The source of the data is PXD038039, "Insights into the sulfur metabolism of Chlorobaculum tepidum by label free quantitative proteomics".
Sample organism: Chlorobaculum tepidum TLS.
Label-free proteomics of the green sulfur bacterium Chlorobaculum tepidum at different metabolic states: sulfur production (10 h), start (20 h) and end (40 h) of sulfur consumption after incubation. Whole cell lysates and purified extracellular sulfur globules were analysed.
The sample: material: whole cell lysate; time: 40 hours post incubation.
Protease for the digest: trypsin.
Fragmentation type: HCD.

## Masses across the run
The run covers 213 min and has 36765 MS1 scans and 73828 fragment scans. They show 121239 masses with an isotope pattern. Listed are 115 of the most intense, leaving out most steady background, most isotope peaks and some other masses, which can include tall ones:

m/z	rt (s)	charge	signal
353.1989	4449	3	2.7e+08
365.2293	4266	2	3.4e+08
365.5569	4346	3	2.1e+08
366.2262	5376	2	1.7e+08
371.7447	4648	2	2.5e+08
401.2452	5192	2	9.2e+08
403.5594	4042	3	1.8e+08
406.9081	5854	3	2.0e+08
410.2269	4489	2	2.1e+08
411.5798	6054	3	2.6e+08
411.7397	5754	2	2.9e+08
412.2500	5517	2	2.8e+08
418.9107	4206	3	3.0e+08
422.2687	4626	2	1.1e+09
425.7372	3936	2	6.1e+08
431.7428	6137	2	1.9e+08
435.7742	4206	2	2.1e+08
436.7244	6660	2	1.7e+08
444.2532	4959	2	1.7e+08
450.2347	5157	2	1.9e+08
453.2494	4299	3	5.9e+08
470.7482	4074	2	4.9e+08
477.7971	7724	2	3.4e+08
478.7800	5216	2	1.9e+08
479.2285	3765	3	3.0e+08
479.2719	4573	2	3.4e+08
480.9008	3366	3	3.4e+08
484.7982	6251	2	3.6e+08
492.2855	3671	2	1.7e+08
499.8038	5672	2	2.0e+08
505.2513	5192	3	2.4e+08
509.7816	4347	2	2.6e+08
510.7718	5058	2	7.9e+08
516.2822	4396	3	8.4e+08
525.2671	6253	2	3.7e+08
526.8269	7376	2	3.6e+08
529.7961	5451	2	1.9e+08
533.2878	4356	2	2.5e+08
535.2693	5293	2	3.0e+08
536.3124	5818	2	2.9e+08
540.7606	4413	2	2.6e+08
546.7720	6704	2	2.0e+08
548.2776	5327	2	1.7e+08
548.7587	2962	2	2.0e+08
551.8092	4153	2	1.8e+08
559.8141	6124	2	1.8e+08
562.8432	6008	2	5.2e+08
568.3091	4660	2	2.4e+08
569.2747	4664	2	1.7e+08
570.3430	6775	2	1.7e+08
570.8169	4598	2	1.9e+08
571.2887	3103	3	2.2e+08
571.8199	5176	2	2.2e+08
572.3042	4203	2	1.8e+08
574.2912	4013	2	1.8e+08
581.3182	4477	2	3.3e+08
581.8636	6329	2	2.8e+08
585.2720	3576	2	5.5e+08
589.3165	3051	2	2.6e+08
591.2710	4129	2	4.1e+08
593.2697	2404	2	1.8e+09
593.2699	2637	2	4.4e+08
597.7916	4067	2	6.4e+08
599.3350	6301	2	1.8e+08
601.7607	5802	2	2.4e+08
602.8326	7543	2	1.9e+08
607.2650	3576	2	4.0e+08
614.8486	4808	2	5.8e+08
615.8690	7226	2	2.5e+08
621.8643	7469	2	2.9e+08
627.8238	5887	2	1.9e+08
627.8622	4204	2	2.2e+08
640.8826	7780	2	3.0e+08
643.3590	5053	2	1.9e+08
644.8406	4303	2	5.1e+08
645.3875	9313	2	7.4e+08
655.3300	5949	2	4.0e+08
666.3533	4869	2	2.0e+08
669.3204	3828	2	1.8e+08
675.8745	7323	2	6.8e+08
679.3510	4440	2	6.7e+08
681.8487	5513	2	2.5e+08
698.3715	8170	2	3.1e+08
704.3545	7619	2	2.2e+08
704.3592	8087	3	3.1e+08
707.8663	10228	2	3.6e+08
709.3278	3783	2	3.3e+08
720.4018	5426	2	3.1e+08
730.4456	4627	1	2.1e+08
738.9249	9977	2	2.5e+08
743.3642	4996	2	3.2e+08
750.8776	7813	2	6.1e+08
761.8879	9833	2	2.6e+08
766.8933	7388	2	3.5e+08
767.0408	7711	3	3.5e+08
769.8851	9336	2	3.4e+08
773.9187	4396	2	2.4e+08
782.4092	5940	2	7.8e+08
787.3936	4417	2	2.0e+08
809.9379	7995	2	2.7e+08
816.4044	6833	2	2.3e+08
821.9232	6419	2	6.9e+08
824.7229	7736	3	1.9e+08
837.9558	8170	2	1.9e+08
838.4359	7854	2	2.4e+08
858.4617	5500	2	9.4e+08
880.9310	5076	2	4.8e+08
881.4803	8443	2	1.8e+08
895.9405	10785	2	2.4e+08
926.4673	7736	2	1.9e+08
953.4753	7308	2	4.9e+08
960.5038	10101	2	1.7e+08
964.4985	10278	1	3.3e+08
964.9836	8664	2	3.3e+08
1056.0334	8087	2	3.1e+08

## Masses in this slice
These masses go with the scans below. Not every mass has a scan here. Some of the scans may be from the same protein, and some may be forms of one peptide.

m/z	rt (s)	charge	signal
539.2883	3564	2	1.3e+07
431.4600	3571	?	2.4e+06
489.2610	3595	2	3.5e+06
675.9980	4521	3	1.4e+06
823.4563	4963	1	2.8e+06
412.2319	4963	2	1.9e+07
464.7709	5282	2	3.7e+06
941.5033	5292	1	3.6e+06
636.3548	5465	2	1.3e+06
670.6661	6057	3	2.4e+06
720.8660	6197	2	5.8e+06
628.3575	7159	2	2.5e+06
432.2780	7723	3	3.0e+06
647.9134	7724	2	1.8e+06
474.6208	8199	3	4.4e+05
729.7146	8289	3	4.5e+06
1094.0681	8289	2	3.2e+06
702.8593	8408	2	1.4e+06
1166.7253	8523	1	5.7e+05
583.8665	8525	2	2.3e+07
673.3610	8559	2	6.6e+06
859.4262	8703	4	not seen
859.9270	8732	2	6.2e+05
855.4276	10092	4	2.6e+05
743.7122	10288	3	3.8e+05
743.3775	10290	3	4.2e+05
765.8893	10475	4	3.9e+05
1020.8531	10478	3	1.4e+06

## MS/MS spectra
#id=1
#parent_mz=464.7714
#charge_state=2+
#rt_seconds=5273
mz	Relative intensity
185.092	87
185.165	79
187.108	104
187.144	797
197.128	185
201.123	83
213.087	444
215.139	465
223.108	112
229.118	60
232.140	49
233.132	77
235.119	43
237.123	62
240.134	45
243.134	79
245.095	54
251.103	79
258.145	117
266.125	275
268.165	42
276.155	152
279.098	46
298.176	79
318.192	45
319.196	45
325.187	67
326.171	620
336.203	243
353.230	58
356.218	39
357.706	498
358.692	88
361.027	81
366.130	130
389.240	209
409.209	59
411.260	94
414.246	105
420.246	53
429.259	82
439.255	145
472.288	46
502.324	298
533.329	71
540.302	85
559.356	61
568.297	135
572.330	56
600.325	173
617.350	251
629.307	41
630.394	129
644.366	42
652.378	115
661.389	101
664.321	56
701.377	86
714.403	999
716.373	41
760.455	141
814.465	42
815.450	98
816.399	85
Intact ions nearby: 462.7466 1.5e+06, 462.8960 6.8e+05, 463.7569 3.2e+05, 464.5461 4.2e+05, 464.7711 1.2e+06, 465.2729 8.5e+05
Call: ITPDILEK
Estimated confidence: confident
Source protein: Sigma-54-dependent transcriptional regulator (CT1497, Q8KCC5)
Peaks accounted for:
- y2+, 276.16
- y3+, 389.24
- y4+, 502.32
- y5+, 617.35
- y6+, 714.40
- y6++, 357.71
- y7+, 815.45
- b2+, 215.14
- b5+, 540.30
- y2-H2O+, 258.15
- y5-NH3+, 600.33
- b2-H2O+, 197.13
- b4-H2O+, 409.21
- a2+, 187.14
- internal-PD-CO, 185.09
- internal-DI-CO, 201.12
- internal-PD, 213.09
- internal-DI, 229.12
- internal-LE, 243.13
- internal-PDI, 326.17
- internal-ILE, 356.22
- internal-PDIL, 439.26
- internal-PDILE, 568.30

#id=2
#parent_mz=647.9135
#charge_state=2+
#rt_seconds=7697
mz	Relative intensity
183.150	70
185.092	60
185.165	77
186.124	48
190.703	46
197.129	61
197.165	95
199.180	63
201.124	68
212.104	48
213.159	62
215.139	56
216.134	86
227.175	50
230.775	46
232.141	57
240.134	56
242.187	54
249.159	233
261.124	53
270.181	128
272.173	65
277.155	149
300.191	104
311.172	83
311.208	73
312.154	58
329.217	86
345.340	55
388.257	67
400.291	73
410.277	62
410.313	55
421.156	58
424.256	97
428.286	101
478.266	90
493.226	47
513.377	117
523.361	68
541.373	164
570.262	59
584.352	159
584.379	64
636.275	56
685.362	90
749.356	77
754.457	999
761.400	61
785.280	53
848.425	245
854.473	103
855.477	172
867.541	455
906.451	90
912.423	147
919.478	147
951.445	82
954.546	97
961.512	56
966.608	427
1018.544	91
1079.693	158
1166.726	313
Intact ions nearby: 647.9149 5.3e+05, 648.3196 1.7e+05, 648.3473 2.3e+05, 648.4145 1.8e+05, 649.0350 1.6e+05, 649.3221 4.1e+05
Call: KSIVLPNVLVGR
Estimated confidence: confident
Source protein: arsenite-transporting ATPase (CT1939, Q8KB52)
Peaks accounted for:
- y2+, 232.14
- y7+, 754.46
- y8+, 867.54
- y9+, 966.61
- y10+, 1079.69
- y11+, 1166.73
- b2+, 216.13
- b3+, 329.22
- b4+, 428.29
- b5+, 541.37
- b3-H2O+, 311.21
- b4-H2O+, 410.28
- b5-H2O+, 523.36
- a4+, 400.29
- a5+, 513.38
- internal-IV-CO, 185.17
- internal-SI, 201.12
- internal-PN, 212.10
- internal-IV, 213.16
- internal-LVG, 270.18
- internal-SIV, 300.19
- internal-PNV, 311.17
- internal-VLPN, 424.26

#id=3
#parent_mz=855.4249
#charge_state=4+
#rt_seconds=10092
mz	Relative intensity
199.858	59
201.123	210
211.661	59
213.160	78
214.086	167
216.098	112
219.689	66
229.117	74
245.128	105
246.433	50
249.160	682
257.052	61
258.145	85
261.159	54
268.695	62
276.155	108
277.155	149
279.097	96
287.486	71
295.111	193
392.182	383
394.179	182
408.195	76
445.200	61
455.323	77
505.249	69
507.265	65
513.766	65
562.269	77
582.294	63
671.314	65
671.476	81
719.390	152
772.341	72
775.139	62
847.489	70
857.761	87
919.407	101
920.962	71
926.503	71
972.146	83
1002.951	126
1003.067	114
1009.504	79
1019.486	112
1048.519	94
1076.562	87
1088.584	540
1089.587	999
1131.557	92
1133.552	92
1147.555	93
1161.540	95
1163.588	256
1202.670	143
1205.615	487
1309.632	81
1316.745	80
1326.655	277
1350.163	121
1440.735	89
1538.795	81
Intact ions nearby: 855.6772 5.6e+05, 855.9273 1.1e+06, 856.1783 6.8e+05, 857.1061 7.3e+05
Call: LYDLSQELFSGRNPMEVLYSNDKTQTLEK
Estimated confidence: fairly confident
Source protein: arsenite-transporting ATPase (CT1939, Q8KB52)
Peaks accounted for:
- y2+, 276.16
- y6+, 719.39
- y7+, 847.49
- y9+, 1076.56
- y10+, 1163.59
- y10++, 582.29
- y11+, 1326.66
- y13+, 1538.80
- y23++, 1350.16
- y25+++, 972.15
- b2+, 277.16
- b3+, 392.18
- b27+++, 1048.52
- y2-H2O+, 258.15
- y11-NH3+, 1309.63
- a2+, 249.16
- internal-SNDK, 445.20

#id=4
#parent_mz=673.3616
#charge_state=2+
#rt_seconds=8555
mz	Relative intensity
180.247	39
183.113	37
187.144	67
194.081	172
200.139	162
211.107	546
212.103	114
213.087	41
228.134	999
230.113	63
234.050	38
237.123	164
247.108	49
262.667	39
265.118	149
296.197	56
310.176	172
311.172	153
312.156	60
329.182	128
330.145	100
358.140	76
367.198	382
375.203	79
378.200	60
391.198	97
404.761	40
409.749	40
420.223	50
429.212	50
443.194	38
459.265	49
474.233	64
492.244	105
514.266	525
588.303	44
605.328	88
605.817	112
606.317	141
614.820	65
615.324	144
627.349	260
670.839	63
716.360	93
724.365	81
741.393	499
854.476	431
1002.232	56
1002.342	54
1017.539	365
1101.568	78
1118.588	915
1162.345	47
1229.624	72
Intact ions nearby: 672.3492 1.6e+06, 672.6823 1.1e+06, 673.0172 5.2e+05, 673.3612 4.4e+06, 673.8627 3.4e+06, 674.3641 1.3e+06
Call: VQTYLNLFGYK
Estimated confidence: confident
Source protein: arsenite-transporting ATPase (CT1939, Q8KB52)
Peaks accounted for:
- y2+, 310.18
- y3+, 367.20
- y4+, 514.27
- y5+, 627.35
- y6+, 741.39
- y7+, 854.48
- y8+, 1017.54
- y9+, 1118.59
- b2+, 228.13
- b3+, 329.18
- b4+, 492.24
- b5+, 605.33
- y6-NH3+, 724.37
- y9-NH3+, 1101.57
- y10-NH3+, 1229.62
- y10-H2O++, 614.82
- b2-NH3+, 211.11
- b3-H2O+, 311.17
- b3-NH3+, 312.16
- b4-H2O+, 474.23
- b5-NH3+, 588.30
- a2+, 200.14
- internal-QT-H2O, 212.10
- internal-QT, 230.11
- internal-TY-CO, 237.12
- internal-TY-H2O, 247.11
- internal-TY, 265.12
- internal-NLF, 375.20
- internal-TYL, 378.20
- internal-YLN, 391.20

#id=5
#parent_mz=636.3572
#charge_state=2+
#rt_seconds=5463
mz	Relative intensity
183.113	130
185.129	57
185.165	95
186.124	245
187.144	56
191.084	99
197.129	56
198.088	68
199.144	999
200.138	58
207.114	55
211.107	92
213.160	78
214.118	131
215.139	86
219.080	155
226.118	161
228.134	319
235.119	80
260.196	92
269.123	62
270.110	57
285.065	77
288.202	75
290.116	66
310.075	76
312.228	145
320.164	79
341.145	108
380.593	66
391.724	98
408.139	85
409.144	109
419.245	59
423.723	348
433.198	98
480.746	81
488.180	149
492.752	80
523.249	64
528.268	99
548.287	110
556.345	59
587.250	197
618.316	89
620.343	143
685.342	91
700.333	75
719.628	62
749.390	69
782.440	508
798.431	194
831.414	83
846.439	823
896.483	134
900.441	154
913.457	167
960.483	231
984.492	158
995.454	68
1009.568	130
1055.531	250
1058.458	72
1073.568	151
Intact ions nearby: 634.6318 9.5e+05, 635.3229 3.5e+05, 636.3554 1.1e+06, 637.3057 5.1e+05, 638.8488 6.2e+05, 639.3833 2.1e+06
Call: VVLNPENM[Oxidation]VIK
Estimated confidence: confident
Source protein: arsenite-transporting ATPase (CT1939, Q8KB52)
Peaks accounted for:
- y2+, 260.20
- y5+, 620.34
- y6+, 749.39
- y7+, 846.44
- y7++, 423.72
- y8+, 960.48
- y8++, 480.75
- y9+, 1073.57
- b2+, 199.14
- b3+, 312.23
- y5-CH4SO+, 556.35
- y7-CH4SO+, 782.44
- y7-CH4SO++, 391.72
- y8-CH4SO+, 896.48
- y9-CH4SO+, 1009.57
- internal-NPE, 341.15
- internal-PENM[Oxidation], 488.18
- internal-PENM[Oxidation]V, 587.25
- internal-PENM[Oxidation]VI, 700.33

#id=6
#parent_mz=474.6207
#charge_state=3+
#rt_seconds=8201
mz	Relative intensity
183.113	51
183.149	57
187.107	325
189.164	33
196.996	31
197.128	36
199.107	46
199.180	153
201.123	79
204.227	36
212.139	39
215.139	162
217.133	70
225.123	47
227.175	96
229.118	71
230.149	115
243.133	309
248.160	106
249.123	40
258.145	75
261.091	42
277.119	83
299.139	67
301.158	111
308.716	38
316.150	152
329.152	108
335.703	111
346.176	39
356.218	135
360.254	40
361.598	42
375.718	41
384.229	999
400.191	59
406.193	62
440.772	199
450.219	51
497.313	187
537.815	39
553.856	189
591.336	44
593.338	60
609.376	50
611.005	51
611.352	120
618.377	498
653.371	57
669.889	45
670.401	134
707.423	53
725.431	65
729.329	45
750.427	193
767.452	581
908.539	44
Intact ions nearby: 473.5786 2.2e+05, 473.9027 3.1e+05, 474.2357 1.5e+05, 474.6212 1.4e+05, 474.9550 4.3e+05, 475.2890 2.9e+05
Call: SVELLIPPLRER
Estimated confidence: confident
Source protein: Sigma-54-dependent transcriptional regulator (CT1497, Q8KCC5)
Peaks accounted for:
- y5+, 670.40
- y5++, 335.70
- y6+, 767.45
- y6++, 384.23
- y7++, 440.77
- y8++, 497.31
- y9++, 553.86
- y10++, 618.38
- b2+, 187.11
- b3+, 316.15
- y5-NH3+, 653.37
- y6-NH3+, 750.43
- y6-NH3++, 375.72
- y10-H2O++, 609.38
- internal-LL-CO, 199.18
- internal-VE-CO, 201.12
- internal-EL-CO, 215.14
- internal-EL-H2O, 225.12
- internal-LL, 227.18
- internal-VE, 229.12
- internal-EL, 243.13
- internal-ELL, 356.22
- internal-PPLRE, 593.34

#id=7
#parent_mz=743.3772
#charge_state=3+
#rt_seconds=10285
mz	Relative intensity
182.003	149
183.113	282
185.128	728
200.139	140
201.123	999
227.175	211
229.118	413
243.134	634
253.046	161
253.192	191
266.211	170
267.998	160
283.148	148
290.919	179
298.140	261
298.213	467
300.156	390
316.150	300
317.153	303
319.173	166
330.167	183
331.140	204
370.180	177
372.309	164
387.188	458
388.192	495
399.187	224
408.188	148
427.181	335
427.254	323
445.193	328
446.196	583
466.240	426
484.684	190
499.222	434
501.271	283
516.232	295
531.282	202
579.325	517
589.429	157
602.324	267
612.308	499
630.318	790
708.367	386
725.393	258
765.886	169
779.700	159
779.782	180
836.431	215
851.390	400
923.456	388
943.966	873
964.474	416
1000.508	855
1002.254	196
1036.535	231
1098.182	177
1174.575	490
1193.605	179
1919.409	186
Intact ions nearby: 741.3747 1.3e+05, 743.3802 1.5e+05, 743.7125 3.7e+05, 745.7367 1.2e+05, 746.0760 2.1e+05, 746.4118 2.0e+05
Call: EVISTDRLYDLSQELFSGR
Estimated confidence: confident
Source protein: arsenite-transporting ATPase (CT1939, Q8KB52)
Peaks accounted for:
- y3+, 319.17
- y4+, 466.24
- y5+, 579.33
- y6+, 708.37
- y7+, 836.43
- y8+, 923.46
- y9+, 1036.54
- y16++, 943.97
- y17++, 1000.51
- b2+, 229.12
- b10-H2O+, 1174.58
- a2+, 201.12
- internal-DLS-H2O, 298.14
- internal-DLS, 316.15

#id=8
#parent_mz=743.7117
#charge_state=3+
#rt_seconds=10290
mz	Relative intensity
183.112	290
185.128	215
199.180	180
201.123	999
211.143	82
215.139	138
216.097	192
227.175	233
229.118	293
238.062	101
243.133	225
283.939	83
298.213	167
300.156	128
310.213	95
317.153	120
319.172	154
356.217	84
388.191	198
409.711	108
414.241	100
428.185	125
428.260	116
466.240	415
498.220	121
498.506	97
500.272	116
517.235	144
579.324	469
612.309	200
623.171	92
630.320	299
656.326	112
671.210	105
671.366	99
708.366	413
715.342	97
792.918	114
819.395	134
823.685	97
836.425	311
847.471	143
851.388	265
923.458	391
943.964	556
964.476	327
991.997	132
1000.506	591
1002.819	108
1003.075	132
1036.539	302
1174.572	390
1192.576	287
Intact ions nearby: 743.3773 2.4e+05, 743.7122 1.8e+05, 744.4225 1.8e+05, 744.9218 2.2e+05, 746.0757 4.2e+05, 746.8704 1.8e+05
Call: EVISTDRLYDLSQELFSGR picked at isotope +1
Estimated confidence: confident
Source protein: arsenite-transporting ATPase (CT1939, Q8KB52)
Peaks accounted for:
- y3+, 319.17
- y4+, 466.24
- y5+, 579.32
- y6+, 708.37
- y7+, 836.43
- y8+, 923.46
- y9+, 1036.54
- y16++, 943.96
- y17++, 1000.51
- b2+, 229.12
- b10+, 1192.58
- y7-NH3+, 819.40
- y7-H2O++, 409.71
- y17-NH3++, 992.00
- b10-H2O+, 1174.57
- a2+, 201.12
- internal-EL-CO, 215.14
- internal-SQ, 216.10
- internal-EL, 243.13

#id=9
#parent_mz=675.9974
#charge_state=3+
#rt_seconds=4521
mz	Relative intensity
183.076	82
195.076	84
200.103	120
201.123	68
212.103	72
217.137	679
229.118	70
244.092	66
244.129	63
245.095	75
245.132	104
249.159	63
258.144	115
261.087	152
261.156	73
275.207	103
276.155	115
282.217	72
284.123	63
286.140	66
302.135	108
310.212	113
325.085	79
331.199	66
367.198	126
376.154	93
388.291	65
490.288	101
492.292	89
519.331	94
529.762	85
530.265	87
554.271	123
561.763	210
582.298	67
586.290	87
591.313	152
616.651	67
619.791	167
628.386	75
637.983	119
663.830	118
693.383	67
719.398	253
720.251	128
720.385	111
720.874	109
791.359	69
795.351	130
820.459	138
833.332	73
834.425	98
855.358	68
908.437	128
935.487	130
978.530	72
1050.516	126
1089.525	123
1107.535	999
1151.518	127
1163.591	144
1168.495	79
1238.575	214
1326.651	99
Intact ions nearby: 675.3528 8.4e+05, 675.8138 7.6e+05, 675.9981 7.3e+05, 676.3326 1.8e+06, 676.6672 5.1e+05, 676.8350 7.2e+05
Compared with scan 3, the neutral mass is about 1392.70 Da lighter. The peaks in common include that scan's y2+, y6+, y10+, y10++ and y11+.
Call: NPM[Oxidation]EVLYSNDKTQTLEK
Estimated confidence: confident
Source protein: arsenite-transporting ATPase (CT1939, Q8KB52)
Peaks accounted for:
- y2+, 276.16
- y4+, 490.29
- y6+, 719.40
- y10+, 1163.59
- y10++, 582.30
- y11+, 1326.65
- y11++, 663.83
- y14++, 834.43
- y16+++, 637.98
- b2+, 212.10
- y2-H2O+, 258.14
- y9-NH3++, 530.27
- b2-NH3+, 195.08

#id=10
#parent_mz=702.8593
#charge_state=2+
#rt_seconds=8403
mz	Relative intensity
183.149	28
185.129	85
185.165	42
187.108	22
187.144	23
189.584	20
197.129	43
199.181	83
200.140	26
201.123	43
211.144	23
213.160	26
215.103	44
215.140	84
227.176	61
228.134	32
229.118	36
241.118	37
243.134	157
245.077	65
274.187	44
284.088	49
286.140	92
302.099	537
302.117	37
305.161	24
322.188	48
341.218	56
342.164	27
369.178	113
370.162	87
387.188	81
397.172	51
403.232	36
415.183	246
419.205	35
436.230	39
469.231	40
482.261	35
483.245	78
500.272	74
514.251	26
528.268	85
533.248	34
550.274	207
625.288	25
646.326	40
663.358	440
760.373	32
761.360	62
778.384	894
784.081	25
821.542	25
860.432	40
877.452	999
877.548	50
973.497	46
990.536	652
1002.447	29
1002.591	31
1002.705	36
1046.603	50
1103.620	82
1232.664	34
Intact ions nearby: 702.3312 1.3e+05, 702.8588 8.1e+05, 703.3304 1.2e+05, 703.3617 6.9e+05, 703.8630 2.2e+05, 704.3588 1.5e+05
Call: GDELLVDINNFR
Estimated confidence: confident
Source protein: arsenite-transporting ATPase (CT1939, Q8KB52)
Peaks accounted for:
- y2+, 322.19
- y3+, 436.23
- y4+, 550.27
- y5+, 663.36
- y6+, 778.38
- y7+, 877.45
- y8+, 990.54
- y9+, 1103.62
- y10+, 1232.66
- b3+, 302.10
- b4+, 415.18
- b5+, 528.27
- y2-NH3+, 305.16
- y3-NH3+, 419.21
- y4-NH3+, 533.25
- y5-NH3+, 646.33
- y6-H2O+, 760.37
- y6-NH3+, 761.36
- y7-NH3+, 860.43
- b3-H2O+, 284.09
- b4-H2O+, 397.17
- a4+, 387.19
- a5+, 500.27
- internal-LV-CO, 185.17
- internal-VD-CO, 187.11
- internal-LL-CO, 199.18
- internal-IN-CO, 200.14
- internal-DI-CO, 201.12
- internal-LV, 213.16
- internal-VD, 215.10
- internal-EL-CO, 215.14
- internal-LL, 227.18
- internal-IN, 228.13
- internal-DI, 229.12
- internal-EL, 243.13
- internal-DE, 245.08

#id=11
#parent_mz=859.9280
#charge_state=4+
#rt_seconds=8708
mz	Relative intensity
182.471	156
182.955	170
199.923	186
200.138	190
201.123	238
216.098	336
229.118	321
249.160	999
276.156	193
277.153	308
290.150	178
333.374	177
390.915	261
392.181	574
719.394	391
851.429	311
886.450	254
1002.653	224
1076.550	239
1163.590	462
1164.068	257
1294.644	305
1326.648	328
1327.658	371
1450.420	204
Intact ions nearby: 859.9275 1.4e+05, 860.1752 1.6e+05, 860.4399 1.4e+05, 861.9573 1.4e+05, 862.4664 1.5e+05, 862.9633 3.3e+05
Call: LYDLSQELFSGRNPM[Oxidation]EVLYSNDKTQTLEK picked at isotope +2
Estimated confidence: leaning
Close rivals: LYDLSQELFSGRN[Deamidated]PM[Oxidation]EVLYSNDKTQTLEK picked at isotope +1 [doubtful]
The extra dalton could be deamidation or an isotope peak.
Source protein: arsenite-transporting ATPase (CT1939, Q8KB52)
Peaks accounted for, assuming the first:
- y2+, 276.16
- y6+, 719.39
- y9+, 1076.55
- y10+, 1163.59
- y11+, 1326.65
- b2+, 277.15
- b3+, 392.18
- a2+, 249.16
- internal-LS, 201.12
- internal-SQ, 216.10
- internal-DL, 229.12
- y11+ isotope, 1327.66

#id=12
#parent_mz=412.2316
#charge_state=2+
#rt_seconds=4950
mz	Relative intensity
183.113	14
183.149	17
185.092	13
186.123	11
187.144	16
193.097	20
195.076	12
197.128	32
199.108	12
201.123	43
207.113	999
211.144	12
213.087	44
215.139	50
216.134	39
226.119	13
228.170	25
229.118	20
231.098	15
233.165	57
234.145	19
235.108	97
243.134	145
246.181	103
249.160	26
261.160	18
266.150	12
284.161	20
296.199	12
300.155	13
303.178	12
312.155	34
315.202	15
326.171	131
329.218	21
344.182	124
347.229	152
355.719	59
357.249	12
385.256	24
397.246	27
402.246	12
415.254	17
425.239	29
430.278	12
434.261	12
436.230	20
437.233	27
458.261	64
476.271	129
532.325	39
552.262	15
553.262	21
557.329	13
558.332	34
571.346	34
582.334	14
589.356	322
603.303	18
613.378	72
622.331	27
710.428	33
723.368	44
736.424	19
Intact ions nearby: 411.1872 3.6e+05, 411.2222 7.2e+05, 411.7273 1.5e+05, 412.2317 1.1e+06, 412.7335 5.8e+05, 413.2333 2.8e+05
Call: SFLETVK
Estimated confidence: confident
Source protein: Phosphoribosyl-AMP cyclohydrolase (hisI, Q8KF68)
Peaks accounted for:
- y2+, 246.18
- y3+, 347.23
- y4+, 476.27
- y5+, 589.36
- y6+, 736.42
- b2+, 235.11
- y2-H2O+, 228.17
- y3-H2O+, 329.22
- y4-H2O+, 458.26
- y5-H2O+, 571.35
- a2+, 207.11
- internal-TV-H2O, 183.11
- internal-TV, 201.12
- internal-ET-H2O, 213.09
- internal-LE-CO, 215.14
- internal-ET, 231.10
- internal-FL-CO, 233.17
- internal-LE, 243.13
- internal-FL, 261.16
- internal-LET-H2O, 326.17
- internal-LET, 344.18

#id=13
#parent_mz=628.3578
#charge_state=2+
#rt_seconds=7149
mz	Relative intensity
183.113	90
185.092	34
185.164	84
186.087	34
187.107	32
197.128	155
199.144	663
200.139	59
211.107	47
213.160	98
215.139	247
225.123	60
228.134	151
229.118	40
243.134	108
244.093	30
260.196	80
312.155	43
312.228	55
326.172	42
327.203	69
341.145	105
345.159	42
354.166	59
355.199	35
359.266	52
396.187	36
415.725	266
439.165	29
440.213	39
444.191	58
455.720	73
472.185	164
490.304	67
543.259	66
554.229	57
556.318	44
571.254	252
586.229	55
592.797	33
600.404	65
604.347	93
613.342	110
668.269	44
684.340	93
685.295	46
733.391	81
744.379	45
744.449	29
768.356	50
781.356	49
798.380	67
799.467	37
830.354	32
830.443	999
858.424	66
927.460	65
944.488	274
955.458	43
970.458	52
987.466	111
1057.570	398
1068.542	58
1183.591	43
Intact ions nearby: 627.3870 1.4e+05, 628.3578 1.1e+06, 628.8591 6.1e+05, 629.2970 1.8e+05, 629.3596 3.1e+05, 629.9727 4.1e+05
Against scan 5, the neutral mass is about 16.00 Da lighter. Shared peaks include that scan's b2+, b3+ and y2+. Moved by the same mass, divided by the ion's charge: scan 5's y5+ to 604.35, y6+ to 733.39, y7+ to 830.44, y7++ to 415.73, y8+ to 944.49.
Call: VVLNPENMVIK
Estimated confidence: confident
Source protein: arsenite-transporting ATPase (CT1939, Q8KB52)
Peaks accounted for:
- y2+, 260.20
- y3+, 359.27
- y4+, 490.30
- y5+, 604.35
- y6+, 733.39
- y7+, 830.44
- y7++, 415.73
- y8+, 944.49
- y9+, 1057.57
- b2+, 199.14
- b3+, 312.23
- y8-NH3+, 927.46
- internal-VL-CO, 185.16
- internal-LN-CO, 200.14
- internal-VL, 213.16
- internal-LN, 228.13
- internal-EN, 244.09
- internal-VLN, 327.20
- internal-NPE, 341.15
- internal-NMV, 345.16
- internal-PENM, 472.19
- internal-PENMV, 571.25
- internal-PENMVI, 684.34

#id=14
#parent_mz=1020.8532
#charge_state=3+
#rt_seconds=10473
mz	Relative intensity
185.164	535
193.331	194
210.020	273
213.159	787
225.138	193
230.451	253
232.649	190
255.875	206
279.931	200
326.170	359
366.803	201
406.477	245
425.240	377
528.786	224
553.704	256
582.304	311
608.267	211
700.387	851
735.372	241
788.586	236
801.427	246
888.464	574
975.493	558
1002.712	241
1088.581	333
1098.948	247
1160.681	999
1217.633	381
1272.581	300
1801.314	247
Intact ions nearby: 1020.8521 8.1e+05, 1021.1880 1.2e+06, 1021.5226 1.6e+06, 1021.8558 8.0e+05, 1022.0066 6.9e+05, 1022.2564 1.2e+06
Call: VLIM[Oxidation]STDVAHSLADAFGVELSSTPVEVEK
Estimated confidence: fairly confident
Source protein: arsenite-transporting ATPase (CT1939, Q8KB52)
Peaks accounted for:
- y6+, 700.39
- y7+, 801.43
- y8+, 888.46
- y9+, 975.49
- y10+, 1088.58
- y11+, 1217.63
- b2+, 213.16
- b14++, 735.37
- a2+, 185.16
- internal-PVE, 326.17
- internal-PVEV, 425.24

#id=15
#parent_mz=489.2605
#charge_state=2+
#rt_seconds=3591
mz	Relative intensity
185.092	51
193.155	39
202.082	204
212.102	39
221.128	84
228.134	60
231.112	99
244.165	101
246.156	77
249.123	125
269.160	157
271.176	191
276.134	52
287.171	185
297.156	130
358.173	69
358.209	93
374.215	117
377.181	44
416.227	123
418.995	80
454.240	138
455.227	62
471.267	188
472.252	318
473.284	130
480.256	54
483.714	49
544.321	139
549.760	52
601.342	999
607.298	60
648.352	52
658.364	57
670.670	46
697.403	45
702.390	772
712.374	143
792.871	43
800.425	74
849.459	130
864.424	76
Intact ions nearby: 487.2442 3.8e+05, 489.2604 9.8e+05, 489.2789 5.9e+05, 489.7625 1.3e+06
Call: GAFTGAVQAR
Estimated confidence: confident
Source protein: Sigma-54-dependent transcriptional regulator (CT1497, Q8KCC5)
Peaks accounted for:
- y2+, 246.16
- y3+, 374.22
- y4+, 473.28
- y5+, 544.32
- y6+, 601.34
- y7+, 702.39
- y8+, 849.46
- b3+, 276.13
- b4+, 377.18
- y8-H2O++, 416.23
- parent-H2O++, 480.26
- internal-FT-CO, 221.13
- internal-VQ, 228.13
- internal-FT-H2O, 231.11
- internal-FT, 249.12

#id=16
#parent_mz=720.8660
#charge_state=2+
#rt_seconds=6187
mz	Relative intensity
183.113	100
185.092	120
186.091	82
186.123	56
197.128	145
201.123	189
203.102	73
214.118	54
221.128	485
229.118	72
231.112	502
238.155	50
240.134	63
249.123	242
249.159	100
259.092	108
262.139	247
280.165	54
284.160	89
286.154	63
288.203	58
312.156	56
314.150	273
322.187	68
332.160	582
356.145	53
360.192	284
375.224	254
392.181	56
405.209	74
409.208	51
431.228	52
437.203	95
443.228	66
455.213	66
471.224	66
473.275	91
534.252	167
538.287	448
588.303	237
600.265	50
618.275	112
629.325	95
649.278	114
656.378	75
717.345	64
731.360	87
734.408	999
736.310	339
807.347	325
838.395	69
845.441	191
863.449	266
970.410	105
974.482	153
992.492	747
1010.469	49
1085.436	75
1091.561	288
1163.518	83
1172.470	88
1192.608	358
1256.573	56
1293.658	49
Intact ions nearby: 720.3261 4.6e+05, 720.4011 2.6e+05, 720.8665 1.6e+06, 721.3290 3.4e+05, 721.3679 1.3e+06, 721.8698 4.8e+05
Call: FTTVEEPVYLDK
Estimated confidence: confident
Source protein: Adenosylcobinamide kinase (cobP, Q8KDU9)
Peaks accounted for:
- y2+, 262.14
- y3+, 375.22
- y4+, 538.29
- y6+, 734.41
- y7+, 863.45
- y8+, 992.49
- y9+, 1091.56
- y10+, 1192.61
- y11+, 1293.66
- b2+, 249.12
- y7-H2O+, 845.44
- y8-H2O+, 974.48
- b2-H2O+, 231.11
- b3-H2O+, 332.16
- b4-H2O+, 431.23
- a2+, 221.13
- internal-TV-H2O, 183.11
- internal-TT-H2O, 185.09
- internal-PV, 197.13
- internal-TV, 201.12
- internal-TT, 203.10
- internal-VE, 229.12
- internal-EE, 259.09
- internal-EEP, 356.15
- internal-PVY, 360.19
- internal-YLD, 392.18
- internal-VEEP, 455.21
- internal-PVYL, 473.28
- internal-PVYLD, 588.30

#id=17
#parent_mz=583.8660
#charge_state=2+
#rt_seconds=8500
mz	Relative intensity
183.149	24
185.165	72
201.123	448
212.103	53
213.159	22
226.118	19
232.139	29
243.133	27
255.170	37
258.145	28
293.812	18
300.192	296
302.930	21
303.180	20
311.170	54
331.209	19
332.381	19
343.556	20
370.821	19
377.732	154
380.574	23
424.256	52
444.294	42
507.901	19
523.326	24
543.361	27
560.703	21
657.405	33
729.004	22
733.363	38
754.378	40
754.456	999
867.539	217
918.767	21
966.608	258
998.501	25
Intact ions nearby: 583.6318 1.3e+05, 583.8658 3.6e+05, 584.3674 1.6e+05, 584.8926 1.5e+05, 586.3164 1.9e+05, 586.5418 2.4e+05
Relative to scan 2, the neutral mass is about 128.10 Da lighter. Shared peaks include scan 2's y2+, y7+, y8+ and y9+. Moved by the same mass: that scan's b3+ to 201.12 (b2+ here), b4+ to 300.19 (b3+ here).
Call: SIVLPNVLVGR
Estimated confidence: confident
Source protein: arsenite-transporting ATPase (CT1939, Q8KB52)
Peaks accounted for:
- y2+, 232.14
- y3+, 331.21
- y4+, 444.29
- y5+, 543.36
- y6+, 657.41
- y7+, 754.46
- y7++, 377.73
- y8+, 867.54
- y9+, 966.61
- b2+, 201.12
- b3+, 300.19
- internal-IV-CO, 185.17
- internal-PN, 212.10
- internal-IV, 213.16
- internal-PNV, 311.17
- internal-VLPN, 424.26
- internal-PNVLV, 523.33

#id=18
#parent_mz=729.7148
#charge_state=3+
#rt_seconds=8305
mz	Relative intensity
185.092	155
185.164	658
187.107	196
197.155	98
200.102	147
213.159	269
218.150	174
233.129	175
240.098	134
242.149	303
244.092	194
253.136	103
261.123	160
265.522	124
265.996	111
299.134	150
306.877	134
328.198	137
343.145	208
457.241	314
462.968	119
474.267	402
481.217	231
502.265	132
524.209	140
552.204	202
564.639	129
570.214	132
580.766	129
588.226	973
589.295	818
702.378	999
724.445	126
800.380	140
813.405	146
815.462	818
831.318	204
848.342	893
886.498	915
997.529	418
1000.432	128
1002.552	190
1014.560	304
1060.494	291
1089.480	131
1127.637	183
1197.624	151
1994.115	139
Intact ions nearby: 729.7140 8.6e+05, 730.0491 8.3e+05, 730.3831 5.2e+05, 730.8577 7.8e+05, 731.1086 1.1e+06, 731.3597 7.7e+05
Call: VLPSNSSDPYLQALIDQQAK
Estimated confidence: confident
Source protein: arsenite-transporting ATPase (CT1939, Q8KB52)
Peaks accounted for:
- y2+, 218.15
- y4+, 474.27
- y5+, 589.30
- y6+, 702.38
- y7+, 815.46
- y8+, 886.50
- y9+, 1014.56
- y10+, 1127.64
- b2+, 213.16
- b8+, 800.38
- b10+, 1060.49
- y3-H2O+, 328.20
- y4-NH3+, 457.24
- y9-NH3+, 997.53
- a2+, 185.16
- internal-PS, 185.09
- internal-QA, 200.10
- internal-PY-CO, 233.13
- internal-LQ, 242.15
- internal-DQ, 244.09
- internal-PY, 261.12
- internal-PSN, 299.13
- internal-PYLQ, 502.27
- internal-PSNSSD, 588.23

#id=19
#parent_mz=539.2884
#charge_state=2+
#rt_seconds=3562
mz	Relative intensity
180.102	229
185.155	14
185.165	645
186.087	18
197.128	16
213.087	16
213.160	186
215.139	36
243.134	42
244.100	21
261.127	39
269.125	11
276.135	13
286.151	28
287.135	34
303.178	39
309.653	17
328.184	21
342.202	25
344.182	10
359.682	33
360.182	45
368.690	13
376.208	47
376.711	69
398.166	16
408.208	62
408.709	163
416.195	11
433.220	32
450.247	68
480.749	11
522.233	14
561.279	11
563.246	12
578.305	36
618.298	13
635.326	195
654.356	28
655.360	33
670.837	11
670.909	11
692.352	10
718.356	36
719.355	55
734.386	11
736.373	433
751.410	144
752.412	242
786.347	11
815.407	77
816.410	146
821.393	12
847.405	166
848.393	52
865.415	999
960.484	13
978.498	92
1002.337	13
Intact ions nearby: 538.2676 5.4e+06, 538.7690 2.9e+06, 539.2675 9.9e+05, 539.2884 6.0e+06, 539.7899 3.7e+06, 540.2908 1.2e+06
Call: VIETGQFQR
Estimated confidence: confident
Source protein: Sigma-54-dependent transcriptional regulator (CT1497, Q8KCC5)
Peaks accounted for:
- y2+, 303.18
- y3+, 450.25
- y4+, 578.31
- y5+, 635.33
- y6+, 736.37
- y6++, 368.69
- y7+, 865.42
- y8+, 978.50
- b2+, 213.16
- b3+, 342.20
- y2-NH3+, 286.15
- y4-NH3+, 561.28
- y5-NH3+, 618.30
- y5-NH3++, 309.65
- y6-H2O+, 718.36
- y6-H2O++, 359.68
- y7-H2O+, 847.41
- y7-NH3+, 848.39
- y8-H2O+, 960.48
- y8-H2O++, 480.75
- a2+, 185.17
- internal-GQ, 186.09
- internal-IE-CO, 215.14
- internal-IE, 243.13
- internal-TGQ-H2O, 269.13
- internal-QF, 276.14
- internal-TGQ, 287.14
- internal-IET, 344.18

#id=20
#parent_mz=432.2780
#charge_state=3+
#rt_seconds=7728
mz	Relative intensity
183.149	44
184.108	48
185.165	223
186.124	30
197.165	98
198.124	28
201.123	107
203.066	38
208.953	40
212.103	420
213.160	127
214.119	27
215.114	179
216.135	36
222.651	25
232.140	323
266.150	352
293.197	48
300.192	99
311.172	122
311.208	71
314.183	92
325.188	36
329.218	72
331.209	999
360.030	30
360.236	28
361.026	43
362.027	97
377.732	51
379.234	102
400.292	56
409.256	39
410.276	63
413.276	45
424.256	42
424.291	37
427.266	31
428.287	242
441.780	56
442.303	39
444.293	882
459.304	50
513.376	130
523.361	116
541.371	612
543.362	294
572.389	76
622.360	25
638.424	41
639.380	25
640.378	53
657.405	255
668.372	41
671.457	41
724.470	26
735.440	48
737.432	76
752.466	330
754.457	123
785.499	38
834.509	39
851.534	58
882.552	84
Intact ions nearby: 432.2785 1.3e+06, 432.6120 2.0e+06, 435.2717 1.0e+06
Same neutral mass as scan 2, at another charge. Shared peaks include that scan's b2+, b3+, b4+, b5+, y2+ and y7+.
Call: KSIVLPNVLVGR
Estimated confidence: confident
Source protein: arsenite-transporting ATPase (CT1939, Q8KB52)
Peaks accounted for:
- y2+, 232.14
- y3+, 331.21
- y4+, 444.29
- y4++, 222.65
- y5+, 543.36
- y6+, 657.41
- y7+, 754.46
- y7++, 377.73
- b2+, 216.14
- b3+, 329.22
- b4+, 428.29
- b5+, 541.37
- b6+, 638.42
- b7+, 752.47
- b8+, 851.53
- y2-NH3+, 215.11
- y3-NH3+, 314.18
- y4-NH3+, 427.27
- y6-NH3+, 640.38
- y7-NH3+, 737.43
- b2-H2O+, 198.12
- b3-H2O+, 311.21
- b4-H2O+, 410.28
- b5-H2O+, 523.36
- b7-NH3+, 735.44
- b8-NH3+, 834.51
- a4+, 400.29
- a5+, 513.38
- a7+, 724.47
- internal-PN-CO, 184.11
- internal-IV-CO, 185.17
- internal-NV-CO, 186.12
- internal-SI, 201.12
- internal-PN, 212.10
- internal-IV, 213.16
- internal-NV, 214.12
- internal-SIV, 300.19
- internal-PNV, 311.17
- internal-LPN, 325.19
- internal-SIVL, 413.28
- internal-VLPN, 424.26

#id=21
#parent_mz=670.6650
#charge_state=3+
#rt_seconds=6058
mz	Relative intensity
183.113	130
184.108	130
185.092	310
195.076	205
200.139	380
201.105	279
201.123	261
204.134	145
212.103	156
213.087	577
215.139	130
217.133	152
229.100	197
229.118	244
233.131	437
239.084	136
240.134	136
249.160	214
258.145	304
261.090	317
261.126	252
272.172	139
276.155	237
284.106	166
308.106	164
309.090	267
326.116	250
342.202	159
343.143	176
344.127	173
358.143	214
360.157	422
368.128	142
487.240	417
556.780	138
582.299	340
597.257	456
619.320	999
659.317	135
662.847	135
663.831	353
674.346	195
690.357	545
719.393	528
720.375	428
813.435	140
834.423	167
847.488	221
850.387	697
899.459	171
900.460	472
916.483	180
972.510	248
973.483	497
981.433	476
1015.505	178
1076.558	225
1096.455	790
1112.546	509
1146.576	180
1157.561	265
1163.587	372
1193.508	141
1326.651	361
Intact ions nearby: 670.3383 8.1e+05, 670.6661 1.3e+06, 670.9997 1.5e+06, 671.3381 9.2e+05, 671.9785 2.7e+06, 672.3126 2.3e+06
Relative to scan 9, this peptide measures about 16.00 Da lighter. Recurring here: scan 9's b2+, y2+, y6+, y10+, y10++, y11+, y11++ and y14++.
Call: NPMEVLYSNDKTQTLEK
Estimated confidence: confident
Source protein: arsenite-transporting ATPase (CT1939, Q8KB52)
Peaks accounted for:
- y2+, 276.16
- y6+, 719.39
- y7+, 847.49
- y9+, 1076.56
- y10+, 1163.59
- y10++, 582.30
- y11+, 1326.65
- y11++, 663.83
- y12++, 720.38
- y14++, 834.42
- b2+, 212.10
- b3+, 343.14
- y2-H2O+, 258.15
- b2-NH3+, 195.08
- b3-NH3+, 326.12
- a2+, 184.11
- internal-EVL, 342.20
- internal-PME, 358.14
- internal-MEV, 360.16

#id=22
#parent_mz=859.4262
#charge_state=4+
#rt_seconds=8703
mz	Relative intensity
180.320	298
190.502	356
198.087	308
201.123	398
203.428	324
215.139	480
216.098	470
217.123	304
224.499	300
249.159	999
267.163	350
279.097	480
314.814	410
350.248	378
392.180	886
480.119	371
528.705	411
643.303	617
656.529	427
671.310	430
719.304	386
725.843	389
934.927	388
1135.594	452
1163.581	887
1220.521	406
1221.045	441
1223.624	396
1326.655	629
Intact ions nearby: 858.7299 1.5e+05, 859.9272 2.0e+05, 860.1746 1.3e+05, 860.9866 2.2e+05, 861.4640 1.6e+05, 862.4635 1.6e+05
Against scan 3, the neutral mass is about 16.01 Da heavier. Recurring here: that scan's b3+, y10+ and y11+.
Call: LYDLSQELFSGRNPM[Oxidation]EVLYSNDKTQTLEK
Estimated confidence: tentative
Source protein: arsenite-transporting ATPase (CT1939, Q8KB52), if the peptide is right
Peaks accounted for:
- y10+, 1163.58
- y11+, 1326.66
- b3+, 392.18
- a2+, 249.16

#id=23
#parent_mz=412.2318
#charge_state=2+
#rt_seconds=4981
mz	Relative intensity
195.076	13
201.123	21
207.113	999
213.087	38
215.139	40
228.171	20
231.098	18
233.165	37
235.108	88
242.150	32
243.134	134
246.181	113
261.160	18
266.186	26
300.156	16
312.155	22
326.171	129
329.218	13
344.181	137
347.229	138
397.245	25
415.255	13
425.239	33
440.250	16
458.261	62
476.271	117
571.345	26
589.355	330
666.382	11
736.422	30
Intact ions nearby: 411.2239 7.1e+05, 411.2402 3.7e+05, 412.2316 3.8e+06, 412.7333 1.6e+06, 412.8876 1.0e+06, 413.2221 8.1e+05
Same precursor as scan 12. The peaks in common include scan 12's b2+, y2+, y3+, y4+, y5+ and y6+.
Call: SFLETVK
Estimated confidence: confident
Source protein: Phosphoribosyl-AMP cyclohydrolase (hisI, Q8KF68)
Peaks accounted for:
- y2+, 246.18
- y3+, 347.23
- y4+, 476.27
- y5+, 589.36
- y6+, 736.42
- b2+, 235.11
- y2-H2O+, 228.17
- y3-H2O+, 329.22
- y4-H2O+, 458.26
- y5-H2O+, 571.35
- a2+, 207.11
- internal-TV, 201.12
- internal-ET-H2O, 213.09
- internal-LE-CO, 215.14
- internal-ET, 231.10
- internal-FL-CO, 233.17
- internal-LE, 243.13
- internal-FL, 261.16
- internal-LET-H2O, 326.17
- internal-LET, 344.18

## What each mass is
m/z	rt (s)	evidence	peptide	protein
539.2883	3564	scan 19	VIETGQFQR	Sigma-54-dependent transcriptional regulator (Q8KCC5)
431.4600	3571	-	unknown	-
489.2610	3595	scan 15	GAFTGAVQAR	Sigma-54-dependent transcriptional regulator (Q8KCC5)
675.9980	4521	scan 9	NPM[Oxidation]EVLYSNDKTQTLEK	arsenite-transporting ATPase (Q8KB52)
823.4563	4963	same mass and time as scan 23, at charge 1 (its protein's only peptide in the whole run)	SFLETVK	hisI (rests on one peptide)
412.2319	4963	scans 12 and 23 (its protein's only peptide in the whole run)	SFLETVK	hisI (rests on one peptide)
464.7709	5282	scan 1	ITPDILEK	Sigma-54-dependent transcriptional regulator (Q8KCC5)
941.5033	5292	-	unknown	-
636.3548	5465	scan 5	VVLNPENM[Oxidation]VIK	arsenite-transporting ATPase (Q8KB52)
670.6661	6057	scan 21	NPMEVLYSNDKTQTLEK	arsenite-transporting ATPase (Q8KB52)
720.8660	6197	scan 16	FTTVEEPVYLDK	cobP
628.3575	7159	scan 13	VVLNPENMVIK	arsenite-transporting ATPase (Q8KB52)
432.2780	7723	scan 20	KSIVLPNVLVGR	arsenite-transporting ATPase (Q8KB52)
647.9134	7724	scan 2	KSIVLPNVLVGR	arsenite-transporting ATPase (Q8KB52)
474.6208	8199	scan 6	SVELLIPPLRER	Sigma-54-dependent transcriptional regulator (Q8KCC5)
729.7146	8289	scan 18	VLPSNSSDPYLQALIDQQAK	arsenite-transporting ATPase (Q8KB52)
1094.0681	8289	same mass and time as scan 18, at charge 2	VLPSNSSDPYLQALIDQQAK	arsenite-transporting ATPase (Q8KB52)
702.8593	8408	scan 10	GDELLVDINNFR	arsenite-transporting ATPase (Q8KB52)
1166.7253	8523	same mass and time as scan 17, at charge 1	SIVLPNVLVGR	arsenite-transporting ATPase (Q8KB52)
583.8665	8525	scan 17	SIVLPNVLVGR	arsenite-transporting ATPase (Q8KB52)
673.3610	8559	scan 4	VQTYLNLFGYK	arsenite-transporting ATPase (Q8KB52)
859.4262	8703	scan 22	LYDLSQELFSGRNPM[Oxidation]EVLYSNDKTQTLEK (uncertain)	arsenite-transporting ATPase (Q8KB52), if the peptide is right
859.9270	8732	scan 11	LYDLSQELFSGRNPM[Oxidation]EVLYSNDKTQTLEK picked at isotope +2 (uncertain)	arsenite-transporting ATPase (Q8KB52)
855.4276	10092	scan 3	LYDLSQELFSGRNPMEVLYSNDKTQTLEK	arsenite-transporting ATPase (Q8KB52)
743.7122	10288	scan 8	EVISTDRLYDLSQELFSGR picked at isotope +1	arsenite-transporting ATPase (Q8KB52)
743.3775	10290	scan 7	EVISTDRLYDLSQELFSGR	arsenite-transporting ATPase (Q8KB52)
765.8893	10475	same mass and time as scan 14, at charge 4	VLIM[Oxidation]STDVAHSLADAFGVELSSTPVEVEK	arsenite-transporting ATPase (Q8KB52)
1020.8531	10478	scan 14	VLIM[Oxidation]STDVAHSLADAFGVELSSTPVEVEK	arsenite-transporting ATPase (Q8KB52)

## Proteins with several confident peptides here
- Scans 1, 6, 15 and 19: 4 peptides of Sigma-54-dependent transcriptional regulator (CT1497, Q8KCC5). These scans cover residues 82-91, 122-130, 170-181 and 243-250 of its 376 residues.
- Scans 2, 3, 4, 5, 7, 8, 9, 10, 11, 13, 14, 17, 18, 20 and 21: 10 peptides of arsenite-transporting ATPase (CT1939, Q8KB52). These scans cover residues 32-60, 207-217, 222-232, 241-260, 283-318 and 343-366 of its 384 residues. Scan 22 may belong here too.